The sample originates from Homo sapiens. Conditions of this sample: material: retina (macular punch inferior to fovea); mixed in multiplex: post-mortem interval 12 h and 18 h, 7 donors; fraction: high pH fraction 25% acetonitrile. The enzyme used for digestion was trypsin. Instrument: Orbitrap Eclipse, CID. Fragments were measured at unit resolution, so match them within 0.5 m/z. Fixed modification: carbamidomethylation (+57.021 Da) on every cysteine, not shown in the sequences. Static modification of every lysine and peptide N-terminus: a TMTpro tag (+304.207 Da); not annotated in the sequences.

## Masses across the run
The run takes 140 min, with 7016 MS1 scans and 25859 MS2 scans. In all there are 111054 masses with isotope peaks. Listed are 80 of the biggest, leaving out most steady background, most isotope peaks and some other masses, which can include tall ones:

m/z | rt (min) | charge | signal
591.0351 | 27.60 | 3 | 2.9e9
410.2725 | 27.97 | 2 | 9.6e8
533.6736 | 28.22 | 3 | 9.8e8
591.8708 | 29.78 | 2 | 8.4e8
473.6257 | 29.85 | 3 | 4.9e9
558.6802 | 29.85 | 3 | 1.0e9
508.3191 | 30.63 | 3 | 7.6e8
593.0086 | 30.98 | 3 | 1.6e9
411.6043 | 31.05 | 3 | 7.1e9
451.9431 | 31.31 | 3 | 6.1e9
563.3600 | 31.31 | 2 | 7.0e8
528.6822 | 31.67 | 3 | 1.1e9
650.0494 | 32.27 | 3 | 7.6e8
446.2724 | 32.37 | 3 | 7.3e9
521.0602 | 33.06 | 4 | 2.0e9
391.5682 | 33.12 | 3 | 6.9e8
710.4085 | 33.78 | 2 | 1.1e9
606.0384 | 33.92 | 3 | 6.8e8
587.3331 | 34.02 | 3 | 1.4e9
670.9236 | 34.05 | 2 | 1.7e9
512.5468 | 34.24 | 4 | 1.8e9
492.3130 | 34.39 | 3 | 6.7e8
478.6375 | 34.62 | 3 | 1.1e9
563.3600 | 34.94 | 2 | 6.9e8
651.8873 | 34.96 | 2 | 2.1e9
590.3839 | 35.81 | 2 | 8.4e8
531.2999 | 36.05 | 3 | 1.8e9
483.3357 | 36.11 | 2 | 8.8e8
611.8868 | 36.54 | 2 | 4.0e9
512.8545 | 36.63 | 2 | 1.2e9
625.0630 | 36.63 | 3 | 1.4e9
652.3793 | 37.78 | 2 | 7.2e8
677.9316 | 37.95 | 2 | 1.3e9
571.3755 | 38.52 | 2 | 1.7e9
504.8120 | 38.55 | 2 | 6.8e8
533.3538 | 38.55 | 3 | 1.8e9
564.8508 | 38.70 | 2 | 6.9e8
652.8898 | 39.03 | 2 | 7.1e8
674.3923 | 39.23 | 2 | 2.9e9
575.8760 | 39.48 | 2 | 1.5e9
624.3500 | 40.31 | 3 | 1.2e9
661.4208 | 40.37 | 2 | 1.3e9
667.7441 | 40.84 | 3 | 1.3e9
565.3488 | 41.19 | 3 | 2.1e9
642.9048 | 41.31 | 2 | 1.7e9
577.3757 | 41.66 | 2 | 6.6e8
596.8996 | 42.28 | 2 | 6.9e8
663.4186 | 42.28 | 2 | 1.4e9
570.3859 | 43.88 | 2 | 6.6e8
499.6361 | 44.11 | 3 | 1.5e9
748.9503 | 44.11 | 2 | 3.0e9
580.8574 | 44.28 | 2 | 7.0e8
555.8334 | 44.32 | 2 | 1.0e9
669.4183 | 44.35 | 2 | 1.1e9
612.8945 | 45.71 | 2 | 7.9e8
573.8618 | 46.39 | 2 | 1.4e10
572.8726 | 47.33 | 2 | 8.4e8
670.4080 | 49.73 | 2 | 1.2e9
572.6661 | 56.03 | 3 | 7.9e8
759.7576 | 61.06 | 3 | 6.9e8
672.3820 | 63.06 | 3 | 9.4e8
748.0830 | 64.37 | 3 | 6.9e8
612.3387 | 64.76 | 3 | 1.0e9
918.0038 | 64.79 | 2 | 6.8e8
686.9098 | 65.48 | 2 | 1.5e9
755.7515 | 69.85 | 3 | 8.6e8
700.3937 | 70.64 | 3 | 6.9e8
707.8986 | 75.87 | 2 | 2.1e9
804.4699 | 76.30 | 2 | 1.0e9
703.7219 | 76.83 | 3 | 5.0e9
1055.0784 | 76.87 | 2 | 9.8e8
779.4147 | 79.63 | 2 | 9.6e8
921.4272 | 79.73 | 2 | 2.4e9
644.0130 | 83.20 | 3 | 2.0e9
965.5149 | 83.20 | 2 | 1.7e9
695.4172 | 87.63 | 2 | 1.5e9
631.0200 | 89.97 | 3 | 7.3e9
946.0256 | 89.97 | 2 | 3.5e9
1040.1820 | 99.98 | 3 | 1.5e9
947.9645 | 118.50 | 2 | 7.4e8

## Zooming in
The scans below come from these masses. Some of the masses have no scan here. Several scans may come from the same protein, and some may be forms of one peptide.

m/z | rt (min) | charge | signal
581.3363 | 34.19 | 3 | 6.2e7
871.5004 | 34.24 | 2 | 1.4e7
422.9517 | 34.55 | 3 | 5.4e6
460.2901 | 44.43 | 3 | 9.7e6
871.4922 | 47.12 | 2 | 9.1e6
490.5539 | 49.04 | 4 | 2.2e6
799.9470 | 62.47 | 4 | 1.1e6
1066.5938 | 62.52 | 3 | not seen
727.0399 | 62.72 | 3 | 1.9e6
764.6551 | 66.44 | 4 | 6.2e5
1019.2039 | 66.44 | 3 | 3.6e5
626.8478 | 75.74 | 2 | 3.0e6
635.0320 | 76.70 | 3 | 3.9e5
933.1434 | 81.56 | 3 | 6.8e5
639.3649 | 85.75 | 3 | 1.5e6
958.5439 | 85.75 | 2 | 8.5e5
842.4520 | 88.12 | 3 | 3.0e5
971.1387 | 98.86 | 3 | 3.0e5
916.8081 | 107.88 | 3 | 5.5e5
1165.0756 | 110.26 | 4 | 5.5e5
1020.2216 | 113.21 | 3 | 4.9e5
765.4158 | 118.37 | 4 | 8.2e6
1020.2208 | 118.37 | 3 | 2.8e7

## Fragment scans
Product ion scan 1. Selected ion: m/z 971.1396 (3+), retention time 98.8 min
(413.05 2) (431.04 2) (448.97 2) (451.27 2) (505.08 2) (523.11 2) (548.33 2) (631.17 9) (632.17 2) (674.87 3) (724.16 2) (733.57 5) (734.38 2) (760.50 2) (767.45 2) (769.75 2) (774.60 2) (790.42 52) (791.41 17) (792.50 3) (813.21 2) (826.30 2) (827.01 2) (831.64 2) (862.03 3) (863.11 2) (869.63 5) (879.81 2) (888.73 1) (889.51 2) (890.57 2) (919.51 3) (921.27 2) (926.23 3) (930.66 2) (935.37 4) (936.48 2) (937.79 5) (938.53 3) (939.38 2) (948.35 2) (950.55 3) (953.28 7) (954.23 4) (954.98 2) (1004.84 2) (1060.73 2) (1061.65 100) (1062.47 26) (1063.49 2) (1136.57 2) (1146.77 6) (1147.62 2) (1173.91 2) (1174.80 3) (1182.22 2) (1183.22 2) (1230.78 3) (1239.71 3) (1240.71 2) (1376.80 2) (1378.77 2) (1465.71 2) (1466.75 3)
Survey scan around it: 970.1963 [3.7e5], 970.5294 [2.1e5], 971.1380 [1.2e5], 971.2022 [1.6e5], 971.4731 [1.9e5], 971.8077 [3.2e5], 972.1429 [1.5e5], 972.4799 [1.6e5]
Peaks accounted for:
| m/z | ion |
|---|---|
| 1061.65 | b14++ |
| 790.42 | y8+ |
| 791.41 | y8+ 13C |
| 631.17 | y12++ |
| 950.55 | b5+ |
| 1239.71 | y21++ |
| 1466.75 | b9+ 13C |
| 1136.57 | b6+ |
| 1465.71 | b9+ |
| 724.16 | y13++ |
First choice: EECNLWTEVWQENVPGSFGGIR (confidence 90%)
From: Proteasome adapter and scaffold protein ECM29 (ECPAS, Q5VYK3)

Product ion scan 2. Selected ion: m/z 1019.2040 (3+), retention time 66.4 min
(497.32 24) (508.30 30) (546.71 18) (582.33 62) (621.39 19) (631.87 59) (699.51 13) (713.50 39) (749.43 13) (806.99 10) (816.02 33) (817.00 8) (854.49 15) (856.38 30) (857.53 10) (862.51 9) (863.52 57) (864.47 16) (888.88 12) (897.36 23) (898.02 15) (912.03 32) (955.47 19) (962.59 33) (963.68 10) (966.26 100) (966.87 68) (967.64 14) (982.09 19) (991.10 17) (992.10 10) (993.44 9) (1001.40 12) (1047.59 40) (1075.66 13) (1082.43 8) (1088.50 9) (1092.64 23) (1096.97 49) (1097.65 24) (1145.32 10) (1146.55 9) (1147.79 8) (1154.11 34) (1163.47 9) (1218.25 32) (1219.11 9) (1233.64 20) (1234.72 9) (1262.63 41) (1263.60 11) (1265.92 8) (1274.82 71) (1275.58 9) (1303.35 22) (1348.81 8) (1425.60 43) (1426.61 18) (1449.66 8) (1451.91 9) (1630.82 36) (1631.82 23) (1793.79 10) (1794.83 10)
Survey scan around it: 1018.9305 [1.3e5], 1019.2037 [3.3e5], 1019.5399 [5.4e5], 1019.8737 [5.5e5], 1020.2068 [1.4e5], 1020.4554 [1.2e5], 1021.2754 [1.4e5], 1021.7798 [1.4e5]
Peaks accounted for:
| m/z | ion |
|---|---|
| 1274.82 | b21++ |
| 582.33 | b8++ |
| 631.87 | b9++ |
| 863.52 | y5+ |
| 1096.97 | b18++ |
| 1425.60 | b10+ |
| 1262.63 | b9+ |
| 1047.59 | b17++ |
| 713.50 | b10++ |
| 1630.82 | y13+ |
| 1154.11 | b19++ |
| 962.59 | y6+ |
| 816.02 | y13++ |
| 912.03 | b14++ |
| 1218.25 | b20++ |
| 856.38 | b5+ |
| 508.30 | y2+ |
| 497.32 | b6++ |
| 1092.64 | b7+ |
| 1631.82 | y13+ 13C |
| 897.36 | y14++ |
| 1303.35 | b22++ |
| 1233.64 | y9+ |
| 982.09 | b16-H2O++ |
| 621.39 | y3+ |
| 955.47 | b15++ |
| 546.71 | b7++ |
| 1426.61 | b10+ 13C |
| 991.10 | b16++ |
| 864.47 | y5+ 13C |
| 854.49 | b13++ |
| 1075.66 | y7+ |
| 749.43 | y4+ |
| 1263.60 | b9+ 13C |
| 857.53 | b5+ 13C |
| 806.99 | y13-H2O++ |
| 963.68 | y6+ 13C |
| 1163.47 | b8+ |
| 1234.72 | y9+ 13C |
| 1088.50 | b18-NH3++ or b18-H2O++ |
| 993.44 | b6+ |
| 1348.81 | y10+ |
First choice: YESGDHVAVYPANDSALVNQLGK (confidence 99%)
From: NADPH--cytochrome P450 reductase (POR, P16435)

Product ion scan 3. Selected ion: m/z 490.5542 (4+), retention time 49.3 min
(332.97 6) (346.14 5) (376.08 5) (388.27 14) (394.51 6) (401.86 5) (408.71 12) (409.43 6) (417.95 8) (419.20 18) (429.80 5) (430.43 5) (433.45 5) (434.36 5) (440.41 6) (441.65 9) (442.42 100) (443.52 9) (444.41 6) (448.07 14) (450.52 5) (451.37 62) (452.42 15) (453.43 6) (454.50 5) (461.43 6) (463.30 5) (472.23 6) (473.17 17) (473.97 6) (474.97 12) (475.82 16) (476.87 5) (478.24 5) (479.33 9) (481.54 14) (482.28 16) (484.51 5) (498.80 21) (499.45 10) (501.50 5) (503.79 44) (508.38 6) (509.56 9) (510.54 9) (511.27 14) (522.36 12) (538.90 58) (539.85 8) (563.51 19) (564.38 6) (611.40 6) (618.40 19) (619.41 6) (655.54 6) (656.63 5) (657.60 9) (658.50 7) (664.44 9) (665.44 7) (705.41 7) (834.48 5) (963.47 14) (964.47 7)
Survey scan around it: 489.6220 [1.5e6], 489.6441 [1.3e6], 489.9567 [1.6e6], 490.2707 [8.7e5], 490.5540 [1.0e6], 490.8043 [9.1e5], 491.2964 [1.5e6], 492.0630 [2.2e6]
Peaks accounted for:
| m/z | ion |
|---|---|
| 442.42 | y2++ |
| 451.37 | y1+ |
| 538.90 | b7++ |
| 563.51 | y4++ |
| 618.40 | b3+ |
| 419.20 | y5+++ |
| 482.28 | b6++ |
| 452.42 | y1+ 13C |
| 448.07 | y6+++ |
| 963.47 | b6+ |
| 408.71 | b5-H2O++ |
| 509.56 | y8+++ |
| 705.41 | b4+ |
| 964.47 | b6+ 13C |
| 619.41 | b3+ 13C |
| 834.48 | b5+ |
First choice: EALSEEIKK (confidence 95%)
From: Guanylate kinase (GUK1, Q16774)

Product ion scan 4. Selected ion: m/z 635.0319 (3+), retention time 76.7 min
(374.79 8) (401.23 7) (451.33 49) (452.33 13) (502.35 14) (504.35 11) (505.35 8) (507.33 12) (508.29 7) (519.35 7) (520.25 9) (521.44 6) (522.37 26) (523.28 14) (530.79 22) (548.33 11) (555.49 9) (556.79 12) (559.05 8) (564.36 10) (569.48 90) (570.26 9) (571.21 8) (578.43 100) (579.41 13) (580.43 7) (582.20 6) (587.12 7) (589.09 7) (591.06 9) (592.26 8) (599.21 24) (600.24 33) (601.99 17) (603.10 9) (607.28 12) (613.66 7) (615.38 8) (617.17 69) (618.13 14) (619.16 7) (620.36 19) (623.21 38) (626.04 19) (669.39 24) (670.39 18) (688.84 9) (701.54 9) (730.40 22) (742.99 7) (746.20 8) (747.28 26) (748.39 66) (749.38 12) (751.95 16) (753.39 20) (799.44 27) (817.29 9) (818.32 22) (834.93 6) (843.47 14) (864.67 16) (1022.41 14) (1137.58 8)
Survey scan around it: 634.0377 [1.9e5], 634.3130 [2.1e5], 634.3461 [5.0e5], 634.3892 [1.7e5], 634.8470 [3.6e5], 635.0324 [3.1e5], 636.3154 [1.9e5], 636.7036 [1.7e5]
Peaks accounted for:
| m/z | ion |
|---|---|
| 578.43 | y11++ |
| 569.48 | y11-H2O++ |
| 748.39 | b4+ |
| 799.44 | b13-H2O++ |
| 730.40 | y6+ |
| 530.79 | b8++ |
| 620.36 | b3+ |
| 751.95 | b12++ |
| 502.35 | y4+ |
| 843.47 | y7+ |
| 749.38 | b4+ 13C |
| 701.54 | b11++ |
| 615.38 | y5+ |
| 374.79 | b4++ |
| 1137.58 | y11-H2O+ |
| 401.23 | y3+ |
| 742.99 | b12-H2O++ |
First choice: SLDQPGGTLDLTLIR (confidence 99%)
From: Transcription intermediary factor 1-beta (TRIM28, Q13263)

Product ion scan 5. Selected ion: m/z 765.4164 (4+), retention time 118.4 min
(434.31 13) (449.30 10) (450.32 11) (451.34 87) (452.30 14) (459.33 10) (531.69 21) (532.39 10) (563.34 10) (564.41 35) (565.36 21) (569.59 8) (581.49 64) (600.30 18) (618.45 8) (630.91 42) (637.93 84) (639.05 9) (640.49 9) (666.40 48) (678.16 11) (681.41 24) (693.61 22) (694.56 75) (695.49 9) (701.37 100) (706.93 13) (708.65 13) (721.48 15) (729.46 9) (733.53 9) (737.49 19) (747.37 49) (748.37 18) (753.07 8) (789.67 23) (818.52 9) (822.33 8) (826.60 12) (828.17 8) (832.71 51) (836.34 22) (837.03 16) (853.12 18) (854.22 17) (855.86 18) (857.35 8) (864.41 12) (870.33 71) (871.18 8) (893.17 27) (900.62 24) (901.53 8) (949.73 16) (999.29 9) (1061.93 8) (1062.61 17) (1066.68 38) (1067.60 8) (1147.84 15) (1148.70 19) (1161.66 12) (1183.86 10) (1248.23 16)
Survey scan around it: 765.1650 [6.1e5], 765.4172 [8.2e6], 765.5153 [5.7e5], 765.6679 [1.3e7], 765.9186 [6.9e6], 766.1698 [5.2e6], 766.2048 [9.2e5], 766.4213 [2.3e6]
Peaks accounted for:
| m/z | ion |
|---|---|
| 701.37 | b4+ |
| 451.34 | y1+ |
| 694.56 | b10++ |
| 581.49 | b8++ |
| 1066.68 | b17++ |
| 564.41 | y2+ |
| 893.17 | y13++ |
| 900.62 | b14-H2O++ |
| 836.34 | y12++ |
| 693.61 | y3+ |
| 853.12 | b13++ |
| 1062.61 | b7+ |
| 1248.23 | b20++ |
| 949.73 | y14++ |
| 721.48 | y10++ |
| 452.30 | y1+ 13C |
| 434.31 | b1+ |
| 1161.66 | b8+ |
| 678.16 | y9++ |
| 1183.86 | b19++ |
| 999.29 | y15++ |
First choice: EPGLFDVVIIN[Deamidated]DSLDQAYAELK (confidence 90%)
From: Guanylate kinase (GUK1, Q16774)

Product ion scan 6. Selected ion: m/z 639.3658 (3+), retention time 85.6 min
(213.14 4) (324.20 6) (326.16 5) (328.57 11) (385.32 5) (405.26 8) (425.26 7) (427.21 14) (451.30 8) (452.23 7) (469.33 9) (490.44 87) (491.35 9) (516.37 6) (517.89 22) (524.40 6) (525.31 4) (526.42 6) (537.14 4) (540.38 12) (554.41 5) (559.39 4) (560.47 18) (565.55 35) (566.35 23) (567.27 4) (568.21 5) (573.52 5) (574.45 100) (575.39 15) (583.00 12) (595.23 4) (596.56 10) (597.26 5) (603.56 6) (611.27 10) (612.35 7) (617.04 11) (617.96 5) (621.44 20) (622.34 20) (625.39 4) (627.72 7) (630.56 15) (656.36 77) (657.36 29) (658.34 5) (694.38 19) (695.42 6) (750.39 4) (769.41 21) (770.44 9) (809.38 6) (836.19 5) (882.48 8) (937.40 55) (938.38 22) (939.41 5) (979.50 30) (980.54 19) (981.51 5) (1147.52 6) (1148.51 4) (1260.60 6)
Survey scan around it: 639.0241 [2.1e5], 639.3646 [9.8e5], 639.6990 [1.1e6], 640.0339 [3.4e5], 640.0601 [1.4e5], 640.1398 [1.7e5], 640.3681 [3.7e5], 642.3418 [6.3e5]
Peaks accounted for:
| m/z | ion |
|---|---|
| 574.45 | b7++ |
| 490.44 | y9++ |
| 656.36 | y6+ |
| 937.40 | b5+ |
| 565.55 | b7-H2O++ |
| 979.50 | y9+ |
| 657.36 | y6+ 13C |
| 938.38 | b5+ 13C |
| 517.89 | b6++ |
| 769.41 | y7+ |
| 694.38 | b3+ |
| 980.54 | y9+ 13C |
| 328.57 | y6++ |
| 770.44 | y7+ 13C |
| 469.33 | b5++ |
| 882.48 | y8+ |
| 695.42 | b3+ 13C |
| 1147.52 | b7+ |
| 1260.60 | b8+ |
| 809.38 | b4+ |
| 385.32 | y7++ |
| 554.41 | y10++ |
| 559.39 | y5+ |
| 1148.51 | b7+ 13C |
First choice: FLEDQPIIPELAAR (confidence 99%)
From: Anoctamin-8 (ANO8, Q9HCE9)

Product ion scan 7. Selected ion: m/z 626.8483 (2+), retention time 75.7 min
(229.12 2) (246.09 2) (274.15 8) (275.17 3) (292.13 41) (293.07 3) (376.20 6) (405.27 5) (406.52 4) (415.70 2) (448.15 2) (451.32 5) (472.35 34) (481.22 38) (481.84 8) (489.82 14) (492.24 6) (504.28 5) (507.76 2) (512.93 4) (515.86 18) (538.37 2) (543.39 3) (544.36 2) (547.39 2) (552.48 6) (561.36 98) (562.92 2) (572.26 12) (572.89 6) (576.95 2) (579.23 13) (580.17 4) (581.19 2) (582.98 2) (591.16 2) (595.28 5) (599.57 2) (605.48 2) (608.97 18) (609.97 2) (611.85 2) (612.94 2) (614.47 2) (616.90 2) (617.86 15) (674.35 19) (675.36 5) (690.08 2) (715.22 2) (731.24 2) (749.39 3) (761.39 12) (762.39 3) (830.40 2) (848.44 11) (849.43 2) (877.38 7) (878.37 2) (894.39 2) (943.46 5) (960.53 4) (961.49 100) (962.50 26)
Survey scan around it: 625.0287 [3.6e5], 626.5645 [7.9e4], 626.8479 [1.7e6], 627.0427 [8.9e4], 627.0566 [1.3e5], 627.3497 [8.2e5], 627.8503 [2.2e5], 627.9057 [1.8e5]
Peaks accounted for:
| m/z | ion |
|---|---|
| 961.49 | b8+ |
| 561.36 | b4+ |
| 292.13 | y2+ |
| 962.50 | b8+ 13C |
| 674.35 | b5+ |
| 617.86 | precursor-H2O++ |
| 579.23 | y5+ |
| 761.39 | b6+ |
| 848.44 | b7+ |
| 274.15 | y2-H2O+ |
| 877.38 | y9+ |
| 492.24 | y4+ |
| 376.20 | b1+ |
| 943.46 | b8-H2O+ |
| 504.28 | b3+ |
| 675.36 | b5+ 13C |
| 580.17 | y5+ 13C |
| 762.39 | b6+ 13C |
| 749.39 | y7+ |
| 849.43 | b7+ 13C |
| 830.40 | b7-H2O+ |
| 878.37 | y9+ 13C |
| 731.24 | y7-H2O+ |
First choice: AGAGLSSLCL (confidence 99%)
From: Putative hydrolase DDAH2 (DDAH2, O95865)

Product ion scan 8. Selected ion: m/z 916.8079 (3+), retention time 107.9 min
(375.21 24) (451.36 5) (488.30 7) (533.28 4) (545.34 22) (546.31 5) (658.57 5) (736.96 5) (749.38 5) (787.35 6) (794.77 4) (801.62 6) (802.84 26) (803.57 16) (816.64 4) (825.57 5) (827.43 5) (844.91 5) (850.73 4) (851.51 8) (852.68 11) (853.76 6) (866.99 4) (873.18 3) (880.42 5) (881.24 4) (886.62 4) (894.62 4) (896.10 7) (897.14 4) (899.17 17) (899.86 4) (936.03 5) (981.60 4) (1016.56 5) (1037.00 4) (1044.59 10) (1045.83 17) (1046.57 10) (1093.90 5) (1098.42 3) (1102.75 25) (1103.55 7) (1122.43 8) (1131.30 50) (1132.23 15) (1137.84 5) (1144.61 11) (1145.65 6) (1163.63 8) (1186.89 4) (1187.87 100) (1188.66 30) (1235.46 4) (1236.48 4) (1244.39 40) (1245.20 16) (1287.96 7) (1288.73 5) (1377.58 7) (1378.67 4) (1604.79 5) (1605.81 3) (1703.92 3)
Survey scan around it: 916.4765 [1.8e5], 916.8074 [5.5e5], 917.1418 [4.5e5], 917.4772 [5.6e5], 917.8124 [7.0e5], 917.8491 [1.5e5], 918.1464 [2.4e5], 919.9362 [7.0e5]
Peaks accounted for:
| m/z | ion |
|---|---|
| 1187.87 | b19++ |
| 1131.30 | b18++ |
| 1244.39 | b20++ |
| 802.84 | b12++ |
| 1102.75 | b17++ |
| 375.21 | y3+ |
| 545.34 | y5+ |
| 1045.83 | b16++ |
| 1144.61 | y10+ |
| 852.68 | b13++ |
| 1122.43 | b18-H2O++ or b18-NH3++ |
| 1163.63 | b8+ |
| 1377.58 | b10+ |
| 488.30 | y4+ |
| 787.35 | y7+ |
| 546.31 | y5+ 13C |
| 1604.79 | b12+ |
| 1016.56 | b7+ |
| 981.60 | b15++ |
| 866.99 | y15++ |
| 1378.67 | b10+ 13C |
| 1037.00 | b16-H2O++ |
| 1703.92 | b13+ |
| 1605.81 | b12+ 13C |
First choice: TYTMGTGFDVNIVEEELGIISR (confidence 99%)
From: Kinesin-like protein KIF21A (KIF21A, Q7Z4S6)

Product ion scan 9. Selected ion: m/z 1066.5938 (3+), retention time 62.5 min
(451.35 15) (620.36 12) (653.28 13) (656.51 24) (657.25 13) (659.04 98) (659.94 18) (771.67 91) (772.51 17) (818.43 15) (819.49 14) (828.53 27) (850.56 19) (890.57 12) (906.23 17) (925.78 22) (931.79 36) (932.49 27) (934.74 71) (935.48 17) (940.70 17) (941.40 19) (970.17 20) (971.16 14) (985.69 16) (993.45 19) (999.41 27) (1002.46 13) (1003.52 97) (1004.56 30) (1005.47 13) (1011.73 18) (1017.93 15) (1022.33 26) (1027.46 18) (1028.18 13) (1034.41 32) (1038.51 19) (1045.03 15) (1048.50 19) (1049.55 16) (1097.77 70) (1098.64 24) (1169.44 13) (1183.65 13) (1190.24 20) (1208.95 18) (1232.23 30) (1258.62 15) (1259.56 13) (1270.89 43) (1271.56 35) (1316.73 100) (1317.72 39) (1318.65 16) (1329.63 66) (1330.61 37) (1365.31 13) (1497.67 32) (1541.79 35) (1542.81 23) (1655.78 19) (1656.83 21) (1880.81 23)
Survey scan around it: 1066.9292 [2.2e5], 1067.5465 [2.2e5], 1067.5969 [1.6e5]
Peaks accounted for:
| m/z | ion |
|---|---|
| 1316.73 | y10+ |
| 659.04 | y10++ |
| 1003.52 | b9+ |
| 771.67 | y13++ |
| 934.74 | y17++ |
| 1097.77 | y21++ |
| 1329.63 | b13+ |
| 1317.72 | y10+ 13C |
| 1330.61 | b13+ 13C |
| 1541.79 | y13+ |
| 1497.67 | b15+ |
| 1004.56 | b9+ 13C |
| 1232.23 | b26++ |
| 828.53 | b17++ |
| 1542.81 | y13+ 13C |
| 1880.81 | b20+ |
| 1656.83 | b17+ 13C |
| 1190.24 | y23++ |
| 970.17 | y18++ |
| 850.56 | y15++ |
| 1655.78 | b17+ |
| 1038.51 | b22++ |
| 941.40 | b20++ |
| 1011.73 | y19-H2O++ |
| 451.35 | y1+ |
| 818.43 | b7+ |
| 1258.62 | b12+ |
| 1259.56 | b12+ 13C |
First choice: GAAAAATGQPGTAPAGTPGAPPLAGM[Oxidation]AIVK picked at isotope +1 (confidence 40%); GAAAAATGQPGTAPAGTPGAPP[Oxidation]LAGMAIVK picked at isotope +1 (confidence 25%); GAAAAATGQPGTAPAGTPGAP[Oxidation]PLAGMAIVK picked at isotope +1 (confidence 25%)
The doubt is over which residue is modified.
From: Transcription intermediary factor 1-beta (TRIM28, Q13263)

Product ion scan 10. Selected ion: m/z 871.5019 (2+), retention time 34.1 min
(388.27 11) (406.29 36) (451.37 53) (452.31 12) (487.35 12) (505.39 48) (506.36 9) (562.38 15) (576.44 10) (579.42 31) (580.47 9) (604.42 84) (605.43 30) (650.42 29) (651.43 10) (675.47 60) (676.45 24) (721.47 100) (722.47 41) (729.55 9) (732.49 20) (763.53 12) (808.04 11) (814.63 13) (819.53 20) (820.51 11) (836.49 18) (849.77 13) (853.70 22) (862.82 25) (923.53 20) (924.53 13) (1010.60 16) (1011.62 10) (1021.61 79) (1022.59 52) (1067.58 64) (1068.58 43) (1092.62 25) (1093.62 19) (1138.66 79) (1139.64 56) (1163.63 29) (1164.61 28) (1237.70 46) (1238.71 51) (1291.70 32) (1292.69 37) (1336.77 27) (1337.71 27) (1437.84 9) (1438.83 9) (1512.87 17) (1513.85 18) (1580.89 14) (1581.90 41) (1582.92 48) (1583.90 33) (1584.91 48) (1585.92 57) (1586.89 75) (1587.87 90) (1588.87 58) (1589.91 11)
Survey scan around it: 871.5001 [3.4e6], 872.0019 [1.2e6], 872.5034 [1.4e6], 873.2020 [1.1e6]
Peaks accounted for:
| m/z | ion |
|---|---|
| 721.47 | y4+ |
| 604.42 | b3+ |
| 1021.61 | b8+ |
| 1138.66 | y9+ |
| 1067.58 | y8+ |
| 675.47 | b4+ |
| 1139.64 | y9+ 13C |
| 451.37 | y1+ |
| 1022.59 | b8+ 13C |
| 505.39 | b2+ |
| 1237.70 | y10+ |
| 1068.58 | y8+ 13C |
| 722.47 | y4+ 13C |
| 406.29 | b1+ |
| 1291.70 | b11+ |
| 579.42 | y2+ |
| 605.43 | b3+ 13C |
| 1163.63 | b10+ |
| 650.42 | y3+ |
| 1336.77 | y11+ |
| 1337.71 | y11+ 13C |
| 1092.62 | b9+ |
| 862.82 | precursor-H2O++ |
| 676.45 | b4+ 13C |
| 819.53 | b6+ |
| 923.53 | y6+ |
| 732.49 | b5+ |
| 1093.62 | b9+ 13C |
| 836.49 | y5+ |
| 1010.60 | y7+ |
| 562.38 | y2-NH3+ |
| 924.53 | y6+ 13C |
| 487.35 | b2-H2O+ |
| 452.31 | y1+ 13C |
| 820.51 | b6+ 13C |
| 1011.62 | y7+ 13C |
| 651.43 | y3+ 13C |
| 576.44 | a3+ |
| 580.47 | y2+ 13C |
| 506.36 | b2+ 13C |
First choice: TVVAGSSDAAQK (confidence 99%)
From: Putative hydrolase DDAH2 (DDAH2, O95865)

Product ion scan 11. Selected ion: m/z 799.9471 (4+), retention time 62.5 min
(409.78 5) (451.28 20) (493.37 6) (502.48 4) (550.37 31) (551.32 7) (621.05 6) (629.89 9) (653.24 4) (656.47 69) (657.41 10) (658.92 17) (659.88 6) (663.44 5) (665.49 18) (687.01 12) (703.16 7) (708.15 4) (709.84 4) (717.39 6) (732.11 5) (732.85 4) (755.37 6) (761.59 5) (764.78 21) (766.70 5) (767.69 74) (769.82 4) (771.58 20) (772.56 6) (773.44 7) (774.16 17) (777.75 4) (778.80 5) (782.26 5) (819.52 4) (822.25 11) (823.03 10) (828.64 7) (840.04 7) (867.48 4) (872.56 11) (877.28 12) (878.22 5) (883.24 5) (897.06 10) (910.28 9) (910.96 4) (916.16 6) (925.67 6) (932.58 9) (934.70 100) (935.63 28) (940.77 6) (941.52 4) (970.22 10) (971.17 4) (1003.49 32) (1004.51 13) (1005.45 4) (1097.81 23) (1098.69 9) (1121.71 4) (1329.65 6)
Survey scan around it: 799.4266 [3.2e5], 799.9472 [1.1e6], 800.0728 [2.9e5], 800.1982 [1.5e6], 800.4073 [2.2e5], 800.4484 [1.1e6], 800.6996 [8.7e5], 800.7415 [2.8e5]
Peaks accounted for:
| m/z | ion |
|---|---|
| 934.70 | y17++ |
| 1003.49 | b9+ |
| 550.37 | y2+ |
| 1097.81 | y21++ |
| 771.58 | y13++ |
| 451.28 | y1+ |
| 665.49 | b13++ |
| 658.92 | y10++ |
| 1004.51 | b9+ 13C |
| 877.28 | b18++ or y16-H2O++ |
| 822.25 | y14++ |
| 970.22 | y18++ |
| 629.89 | b12++ |
| 828.64 | b17++ |
| 551.32 | y2+ 13C |
| 1329.65 | b13+ |
| 717.39 | b6+ |
| 663.44 | y3+ |
First choice: GAAAAATGQPGTAPAGTPGAPPLAGM[Oxidation]AIVK (confidence 90%)
From: Transcription intermediary factor 1-beta (TRIM28, Q13263)

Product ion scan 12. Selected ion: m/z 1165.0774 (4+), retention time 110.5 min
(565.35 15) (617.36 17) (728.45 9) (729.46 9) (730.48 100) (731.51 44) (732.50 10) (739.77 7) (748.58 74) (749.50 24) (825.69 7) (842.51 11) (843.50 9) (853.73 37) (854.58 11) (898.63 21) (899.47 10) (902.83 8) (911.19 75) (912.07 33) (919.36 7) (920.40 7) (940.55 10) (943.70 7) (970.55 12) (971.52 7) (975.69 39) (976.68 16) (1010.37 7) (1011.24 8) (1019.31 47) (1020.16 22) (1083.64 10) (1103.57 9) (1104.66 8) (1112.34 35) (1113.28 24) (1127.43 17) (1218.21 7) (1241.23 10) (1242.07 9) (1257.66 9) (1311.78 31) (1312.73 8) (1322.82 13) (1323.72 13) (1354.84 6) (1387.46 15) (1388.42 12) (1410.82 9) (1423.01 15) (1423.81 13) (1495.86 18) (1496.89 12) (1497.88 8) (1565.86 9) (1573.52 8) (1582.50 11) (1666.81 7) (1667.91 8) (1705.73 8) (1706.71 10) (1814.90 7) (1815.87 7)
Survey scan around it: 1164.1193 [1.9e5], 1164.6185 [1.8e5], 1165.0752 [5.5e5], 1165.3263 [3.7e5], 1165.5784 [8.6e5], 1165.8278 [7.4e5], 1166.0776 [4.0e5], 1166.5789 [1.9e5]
Peaks accounted for:
| m/z | ion |
|---|---|
| 730.48 | b4+ |
| 911.19 | y13++ |
| 748.58 | y10++ |
| 1019.31 | y15++ |
| 731.51 | b4+ 13C |
| 975.69 | y14++ |
| 853.73 | y12++ |
| 1112.34 | y16++ |
| 1495.86 | y10+ |
| 617.36 | b3+ |
| 1387.46 | y20++ |
| 1423.01 | y21++ |
| 565.35 | y2+ |
| 1322.82 | y19++ |
| 970.55 | y5+ |
| 1496.89 | y10+ 13C |
| 842.51 | y4+ |
| 1582.50 | y24++ |
| 1241.23 | y18++ |
| 940.55 | b6+ |
| 1083.64 | y6+ |
| 728.45 | y3+ |
| 1565.86 | b11+ |
| 1667.91 | b12+ 13C |
| 1218.21 | b18++ |
| 1666.81 | b12+ |
| 971.52 | y5+ 13C |
| 1354.84 | b20++ |
First choice: QLAIPLYDM[Oxidation]EATFAEYEEWSEDPIPESVIQNYNK (confidence 98%)
From: Spliceosome associated factor 3, U4/U6 recycling protein (SART3, Q15020)

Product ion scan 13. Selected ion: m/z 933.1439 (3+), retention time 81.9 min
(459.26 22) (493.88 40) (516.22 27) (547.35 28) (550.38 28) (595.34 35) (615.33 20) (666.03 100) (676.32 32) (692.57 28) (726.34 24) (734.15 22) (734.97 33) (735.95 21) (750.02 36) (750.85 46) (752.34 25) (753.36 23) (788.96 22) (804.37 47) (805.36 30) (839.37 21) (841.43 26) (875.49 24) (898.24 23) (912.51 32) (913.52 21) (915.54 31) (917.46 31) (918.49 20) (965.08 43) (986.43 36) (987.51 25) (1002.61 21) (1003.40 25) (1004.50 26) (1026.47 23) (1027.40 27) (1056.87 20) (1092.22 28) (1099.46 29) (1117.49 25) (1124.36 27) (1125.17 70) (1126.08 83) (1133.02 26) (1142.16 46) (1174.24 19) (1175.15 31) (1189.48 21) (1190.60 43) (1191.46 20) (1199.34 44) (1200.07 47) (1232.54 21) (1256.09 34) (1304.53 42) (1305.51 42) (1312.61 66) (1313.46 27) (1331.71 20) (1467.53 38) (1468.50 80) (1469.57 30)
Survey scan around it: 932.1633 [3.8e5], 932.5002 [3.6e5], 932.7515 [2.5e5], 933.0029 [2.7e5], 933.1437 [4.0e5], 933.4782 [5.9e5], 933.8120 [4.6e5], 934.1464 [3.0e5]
Peaks accounted for:
| m/z | ion |
|---|---|
| 1126.08 | y18++ |
| 804.37 | b4+ |
| 1199.34 | b17++ |
| 1190.60 | y19++ |
| 1304.53 | y10+ |
| 1305.51 | y10+ 13C |
| 1467.53 | y11+ |
| 595.34 | y9++ |
| 1256.09 | b18++ |
| 912.51 | y7+ |
| 676.32 | b3+ |
| 917.46 | b5+ |
| 805.36 | b4+ 13C |
| 547.35 | b2+ |
| 1092.22 | b15++ |
| 516.22 | y4+ |
| 1004.50 | b6+ |
| 1133.02 | b16-NH3++ or b16-H2O++ |
| 752.34 | y6+ |
| 1026.47 | y8+ |
| 734.15 | y11++ |
| 1189.48 | y9+ |
| 913.52 | y7+ 13C |
| 615.33 | y5+ |
| 918.49 | b5+ 13C |
First choice: LEEQLSINVYDYNCHVDLIR (confidence 99%)
From: Spliceosome associated factor 3, U4/U6 recycling protein (SART3, Q15020)

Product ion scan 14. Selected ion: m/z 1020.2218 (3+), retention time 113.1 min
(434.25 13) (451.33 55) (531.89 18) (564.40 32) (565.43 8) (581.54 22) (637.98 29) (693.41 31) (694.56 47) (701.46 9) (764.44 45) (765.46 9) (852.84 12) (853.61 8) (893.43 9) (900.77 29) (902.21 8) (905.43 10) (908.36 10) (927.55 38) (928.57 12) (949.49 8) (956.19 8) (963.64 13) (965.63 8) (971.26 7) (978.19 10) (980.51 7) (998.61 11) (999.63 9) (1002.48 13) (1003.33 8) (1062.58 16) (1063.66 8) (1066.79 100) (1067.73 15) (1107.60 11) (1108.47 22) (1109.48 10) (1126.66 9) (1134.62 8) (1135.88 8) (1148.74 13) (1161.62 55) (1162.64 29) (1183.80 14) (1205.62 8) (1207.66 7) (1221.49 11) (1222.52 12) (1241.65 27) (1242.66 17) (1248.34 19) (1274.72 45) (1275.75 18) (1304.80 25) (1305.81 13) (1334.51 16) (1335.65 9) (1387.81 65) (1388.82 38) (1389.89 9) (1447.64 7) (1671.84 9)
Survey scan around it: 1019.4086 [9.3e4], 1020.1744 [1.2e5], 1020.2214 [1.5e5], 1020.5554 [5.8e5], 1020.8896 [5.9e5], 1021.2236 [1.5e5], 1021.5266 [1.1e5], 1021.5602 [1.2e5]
The same neutral mass as scan 5, at another charge, but 5 min earlier. The peaks in common include that scan's b17++, b19++, b20++, y1+, y2+, y3+, y13++ and y14++.
Peaks accounted for:
| m/z | ion |
|---|---|
| 1066.79 | b17++ |
| 1387.81 | b10+ |
| 451.33 | y1+ |
| 1161.62 | b8+ |
| 694.56 | b10++ |
| 1274.72 | b9+ |
| 764.44 | y4+ |
| 1388.82 | b10+ 13C |
| 927.55 | y5+ |
| 564.40 | y2+ |
| 693.41 | y3+ |
| 1162.64 | b8+ 13C |
| 637.98 | b9++ |
| 1241.65 | y8+ |
| 1248.34 | b20++ |
| 1275.75 | b9+ 13C |
| 531.89 | b7++ |
| 1242.66 | y8+ 13C |
| 1062.58 | b7+ |
| 1183.80 | b19++ |
| 434.25 | b1+ |
| 963.64 | b6+ |
| 928.57 | y5+ 13C |
| 852.84 | b13++ |
| 998.61 | y6+ |
| 701.46 | b4+ |
| 1671.84 | y12+ |
| 765.46 | y4+ 13C |
| 893.43 | y13++ |
| 1126.66 | y7+ |
| 1063.66 | b7+ 13C |
| 949.49 | y14++ |
| 565.43 | y2+ 13C |
| 980.51 | y6-H2O+ |
First choice: EPGLFDVVIIN[Deamidated]DSLDQAYAELK (confidence 90%)
From: Guanylate kinase (GUK1, Q16774)

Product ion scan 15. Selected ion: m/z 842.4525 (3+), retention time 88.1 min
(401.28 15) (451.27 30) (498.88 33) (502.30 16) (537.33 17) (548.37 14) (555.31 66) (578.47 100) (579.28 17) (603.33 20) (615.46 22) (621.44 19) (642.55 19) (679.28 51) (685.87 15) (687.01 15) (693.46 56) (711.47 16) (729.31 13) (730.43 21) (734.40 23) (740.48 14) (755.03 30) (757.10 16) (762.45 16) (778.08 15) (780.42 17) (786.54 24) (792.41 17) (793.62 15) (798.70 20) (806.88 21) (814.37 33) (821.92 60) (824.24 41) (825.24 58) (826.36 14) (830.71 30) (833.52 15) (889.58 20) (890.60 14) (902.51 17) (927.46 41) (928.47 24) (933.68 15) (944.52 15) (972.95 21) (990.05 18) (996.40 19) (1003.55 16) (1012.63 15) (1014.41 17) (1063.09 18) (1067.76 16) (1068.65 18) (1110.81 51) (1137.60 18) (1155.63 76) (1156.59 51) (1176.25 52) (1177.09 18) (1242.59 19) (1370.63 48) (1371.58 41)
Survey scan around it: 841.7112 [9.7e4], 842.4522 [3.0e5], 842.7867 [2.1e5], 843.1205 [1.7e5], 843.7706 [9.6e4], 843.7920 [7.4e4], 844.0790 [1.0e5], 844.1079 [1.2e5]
Compared with scan 4, the neutral mass is about 622.26 Da heavier. Shared peaks include that scan's y3+, y4+, y5+, y6+ and y11++. Moved by the same mass, divided by the ion's charge: scan 4's b3+ to 1242.59 (b9+ here), b4+ to 1370.63 (b10+ here), b4++ to 685.87 (b10++ here), b11++ to 1012.63 (b17++ here), b12++ to 1063.09 (b18++ here).
Peaks accounted for:
| m/z | ion |
|---|---|
| 578.47 | y11++ |
| 1155.63 | y11+ |
| 1176.25 | b20++ |
| 679.28 | b4+ |
| 1156.59 | y11+ 13C |
| 1110.81 | b19-H2O++ |
| 1370.63 | b10+ |
| 927.46 | b6+ |
| 1371.58 | b10+ 13C |
| 928.47 | b6+ 13C |
| 734.40 | b11++ |
| 615.46 | y5+ |
| 730.43 | y6+ |
| 889.58 | b15-H2O++ |
| 1242.59 | b9+ |
| 642.55 | y12++ |
| 996.40 | b7-H2O+ |
| 1063.09 | b18++ |
| 1137.60 | y11-H2O+ |
| 780.42 | b5+ |
| 1014.41 | b7+ |
| 502.30 | y4+ |
| 1003.55 | b17-H2O++ |
| 401.28 | y3+ |
| 685.87 | b10++ |
| 1012.63 | b17++ |
| 944.52 | y8+ |
First choice: ATDSTFSLDQPGGTLDLTLIR (confidence 99%)
From: Transcription intermediary factor 1-beta (TRIM28, Q13263)

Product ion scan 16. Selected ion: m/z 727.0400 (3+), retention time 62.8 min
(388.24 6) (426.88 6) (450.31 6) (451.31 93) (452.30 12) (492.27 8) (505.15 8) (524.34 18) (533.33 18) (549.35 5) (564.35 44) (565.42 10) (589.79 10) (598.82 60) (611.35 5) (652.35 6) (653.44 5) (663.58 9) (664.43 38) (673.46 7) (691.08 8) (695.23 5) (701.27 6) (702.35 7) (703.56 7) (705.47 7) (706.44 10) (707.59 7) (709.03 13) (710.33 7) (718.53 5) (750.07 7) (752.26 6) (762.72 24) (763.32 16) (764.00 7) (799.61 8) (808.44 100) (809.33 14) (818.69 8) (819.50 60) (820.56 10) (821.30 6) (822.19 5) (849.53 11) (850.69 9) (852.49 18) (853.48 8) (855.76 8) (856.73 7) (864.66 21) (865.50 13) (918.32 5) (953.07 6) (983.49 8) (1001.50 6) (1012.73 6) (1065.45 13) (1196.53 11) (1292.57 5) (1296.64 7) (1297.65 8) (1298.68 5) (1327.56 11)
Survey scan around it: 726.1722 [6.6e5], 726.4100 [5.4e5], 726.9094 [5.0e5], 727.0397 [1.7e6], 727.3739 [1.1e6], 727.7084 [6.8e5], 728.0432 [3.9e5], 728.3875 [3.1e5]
Peaks accounted for:
| m/z | ion |
|---|---|
| 808.44 | b11++ |
| 451.31 | y1+ |
| 598.82 | b8++ |
| 564.35 | y2+ |
| 664.43 | b9++ |
| 864.66 | b12++ |
| 524.34 | b7-H2O++ |
| 533.33 | b7++ |
| 852.49 | y4+ |
| 1065.45 | b7+ |
| 452.30 | y1+ 13C |
| 1196.53 | b8+ |
| 1327.56 | b9+ |
| 849.53 | b5+ |
| 565.42 | y2+ 13C |
| 706.44 | y3-H2O+ |
| 589.79 | b8-H2O++ |
| 505.15 | b2+ |
| 855.76 | b12-H2O++ |
| 492.27 | y5++ |
| 983.49 | y5+ |
| 853.48 | y4+ 13C |
| 702.35 | b4-H2O+ |
| 426.88 | y4++ |
First choice: TVNTESEMMQCLK (confidence 99%)
From: Kinesin-like protein KIF21A (KIF21A, Q7Z4S6)

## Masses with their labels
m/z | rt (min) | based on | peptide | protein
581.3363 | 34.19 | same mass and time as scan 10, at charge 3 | TVVAGSSDAAQK | DDAH2
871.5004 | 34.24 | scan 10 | TVVAGSSDAAQK | DDAH2
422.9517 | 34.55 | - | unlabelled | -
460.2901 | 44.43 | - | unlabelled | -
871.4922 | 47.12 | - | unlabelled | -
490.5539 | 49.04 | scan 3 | EALSEEIKK | GUK1
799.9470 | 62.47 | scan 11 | GAAAAATGQPGTAPAGTPGAPPLAGM[Oxidation]AIVK | TRIM28
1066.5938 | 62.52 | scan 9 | GAAAAATGQPGTAPAGTPGAPPLAGM[Oxidation]AIVK picked at isotope +1 (site uncertain) | TRIM28
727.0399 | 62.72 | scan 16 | TVNTESEMMQCLK | KIF21A
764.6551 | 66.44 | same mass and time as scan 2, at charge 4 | YESGDHVAVYPANDSALVNQLGK | POR
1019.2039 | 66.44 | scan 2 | YESGDHVAVYPANDSALVNQLGK | POR
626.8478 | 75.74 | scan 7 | AGAGLSSLCL | DDAH2
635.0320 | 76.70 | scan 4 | SLDQPGGTLDLTLIR | TRIM28
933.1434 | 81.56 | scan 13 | LEEQLSINVYDYNCHVDLIR | SART3
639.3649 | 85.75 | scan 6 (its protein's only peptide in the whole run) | FLEDQPIIPELAAR | ANO8 (rests on one peptide)
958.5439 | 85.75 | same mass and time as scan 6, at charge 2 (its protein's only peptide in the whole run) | FLEDQPIIPELAAR | ANO8 (rests on one peptide)
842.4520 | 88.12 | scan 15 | ATDSTFSLDQPGGTLDLTLIR | TRIM28
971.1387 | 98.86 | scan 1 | EECNLWTEVWQENVPGSFGGIR | ECPAS
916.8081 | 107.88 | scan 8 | TYTMGTGFDVNIVEEELGIISR | KIF21A
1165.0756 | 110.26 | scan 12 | QLAIPLYDM[Oxidation]EATFAEYEEWSEDPIPESVIQNYNK | SART3
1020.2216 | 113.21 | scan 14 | EPGLFDVVIIN[Deamidated]DSLDQAYAELK | GUK1
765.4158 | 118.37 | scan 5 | EPGLFDVVIIN[Deamidated]DSLDQAYAELK | GUK1
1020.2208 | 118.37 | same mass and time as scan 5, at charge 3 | EPGLFDVVIIN[Deamidated]DSLDQAYAELK | GUK1

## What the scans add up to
- Scans 3, 5 and 14: 2 peptides of Guanylate kinase (GUK1, Q16774). These scans cover residues 161-191 of its 197 residues.
- Scans 4, 9, 11 and 15: 3 peptides of Transcription intermediary factor 1-beta (TRIM28, Q13263). These scans cover residues 525-554 and 724-744 of its 835 residues.
- Scans 7 and 10: 2 peptides of Putative hydrolase DDAH2 (DDAH2, O95865). These scans cover residues 183-194 and 268-277 of its 285 residues.
- Scans 8 and 16: 2 peptides of Kinesin-like protein KIF21A (KIF21A, Q7Z4S6). These scans cover residues 95-116 and 194-206 of its 1674 residues.
- Scans 12 and 13: 2 peptides of Spliceosome associated factor 3, U4/U6 recycling protein (SART3, Q15020). These scans cover residues 101-120 and 254-287 of its 963 residues.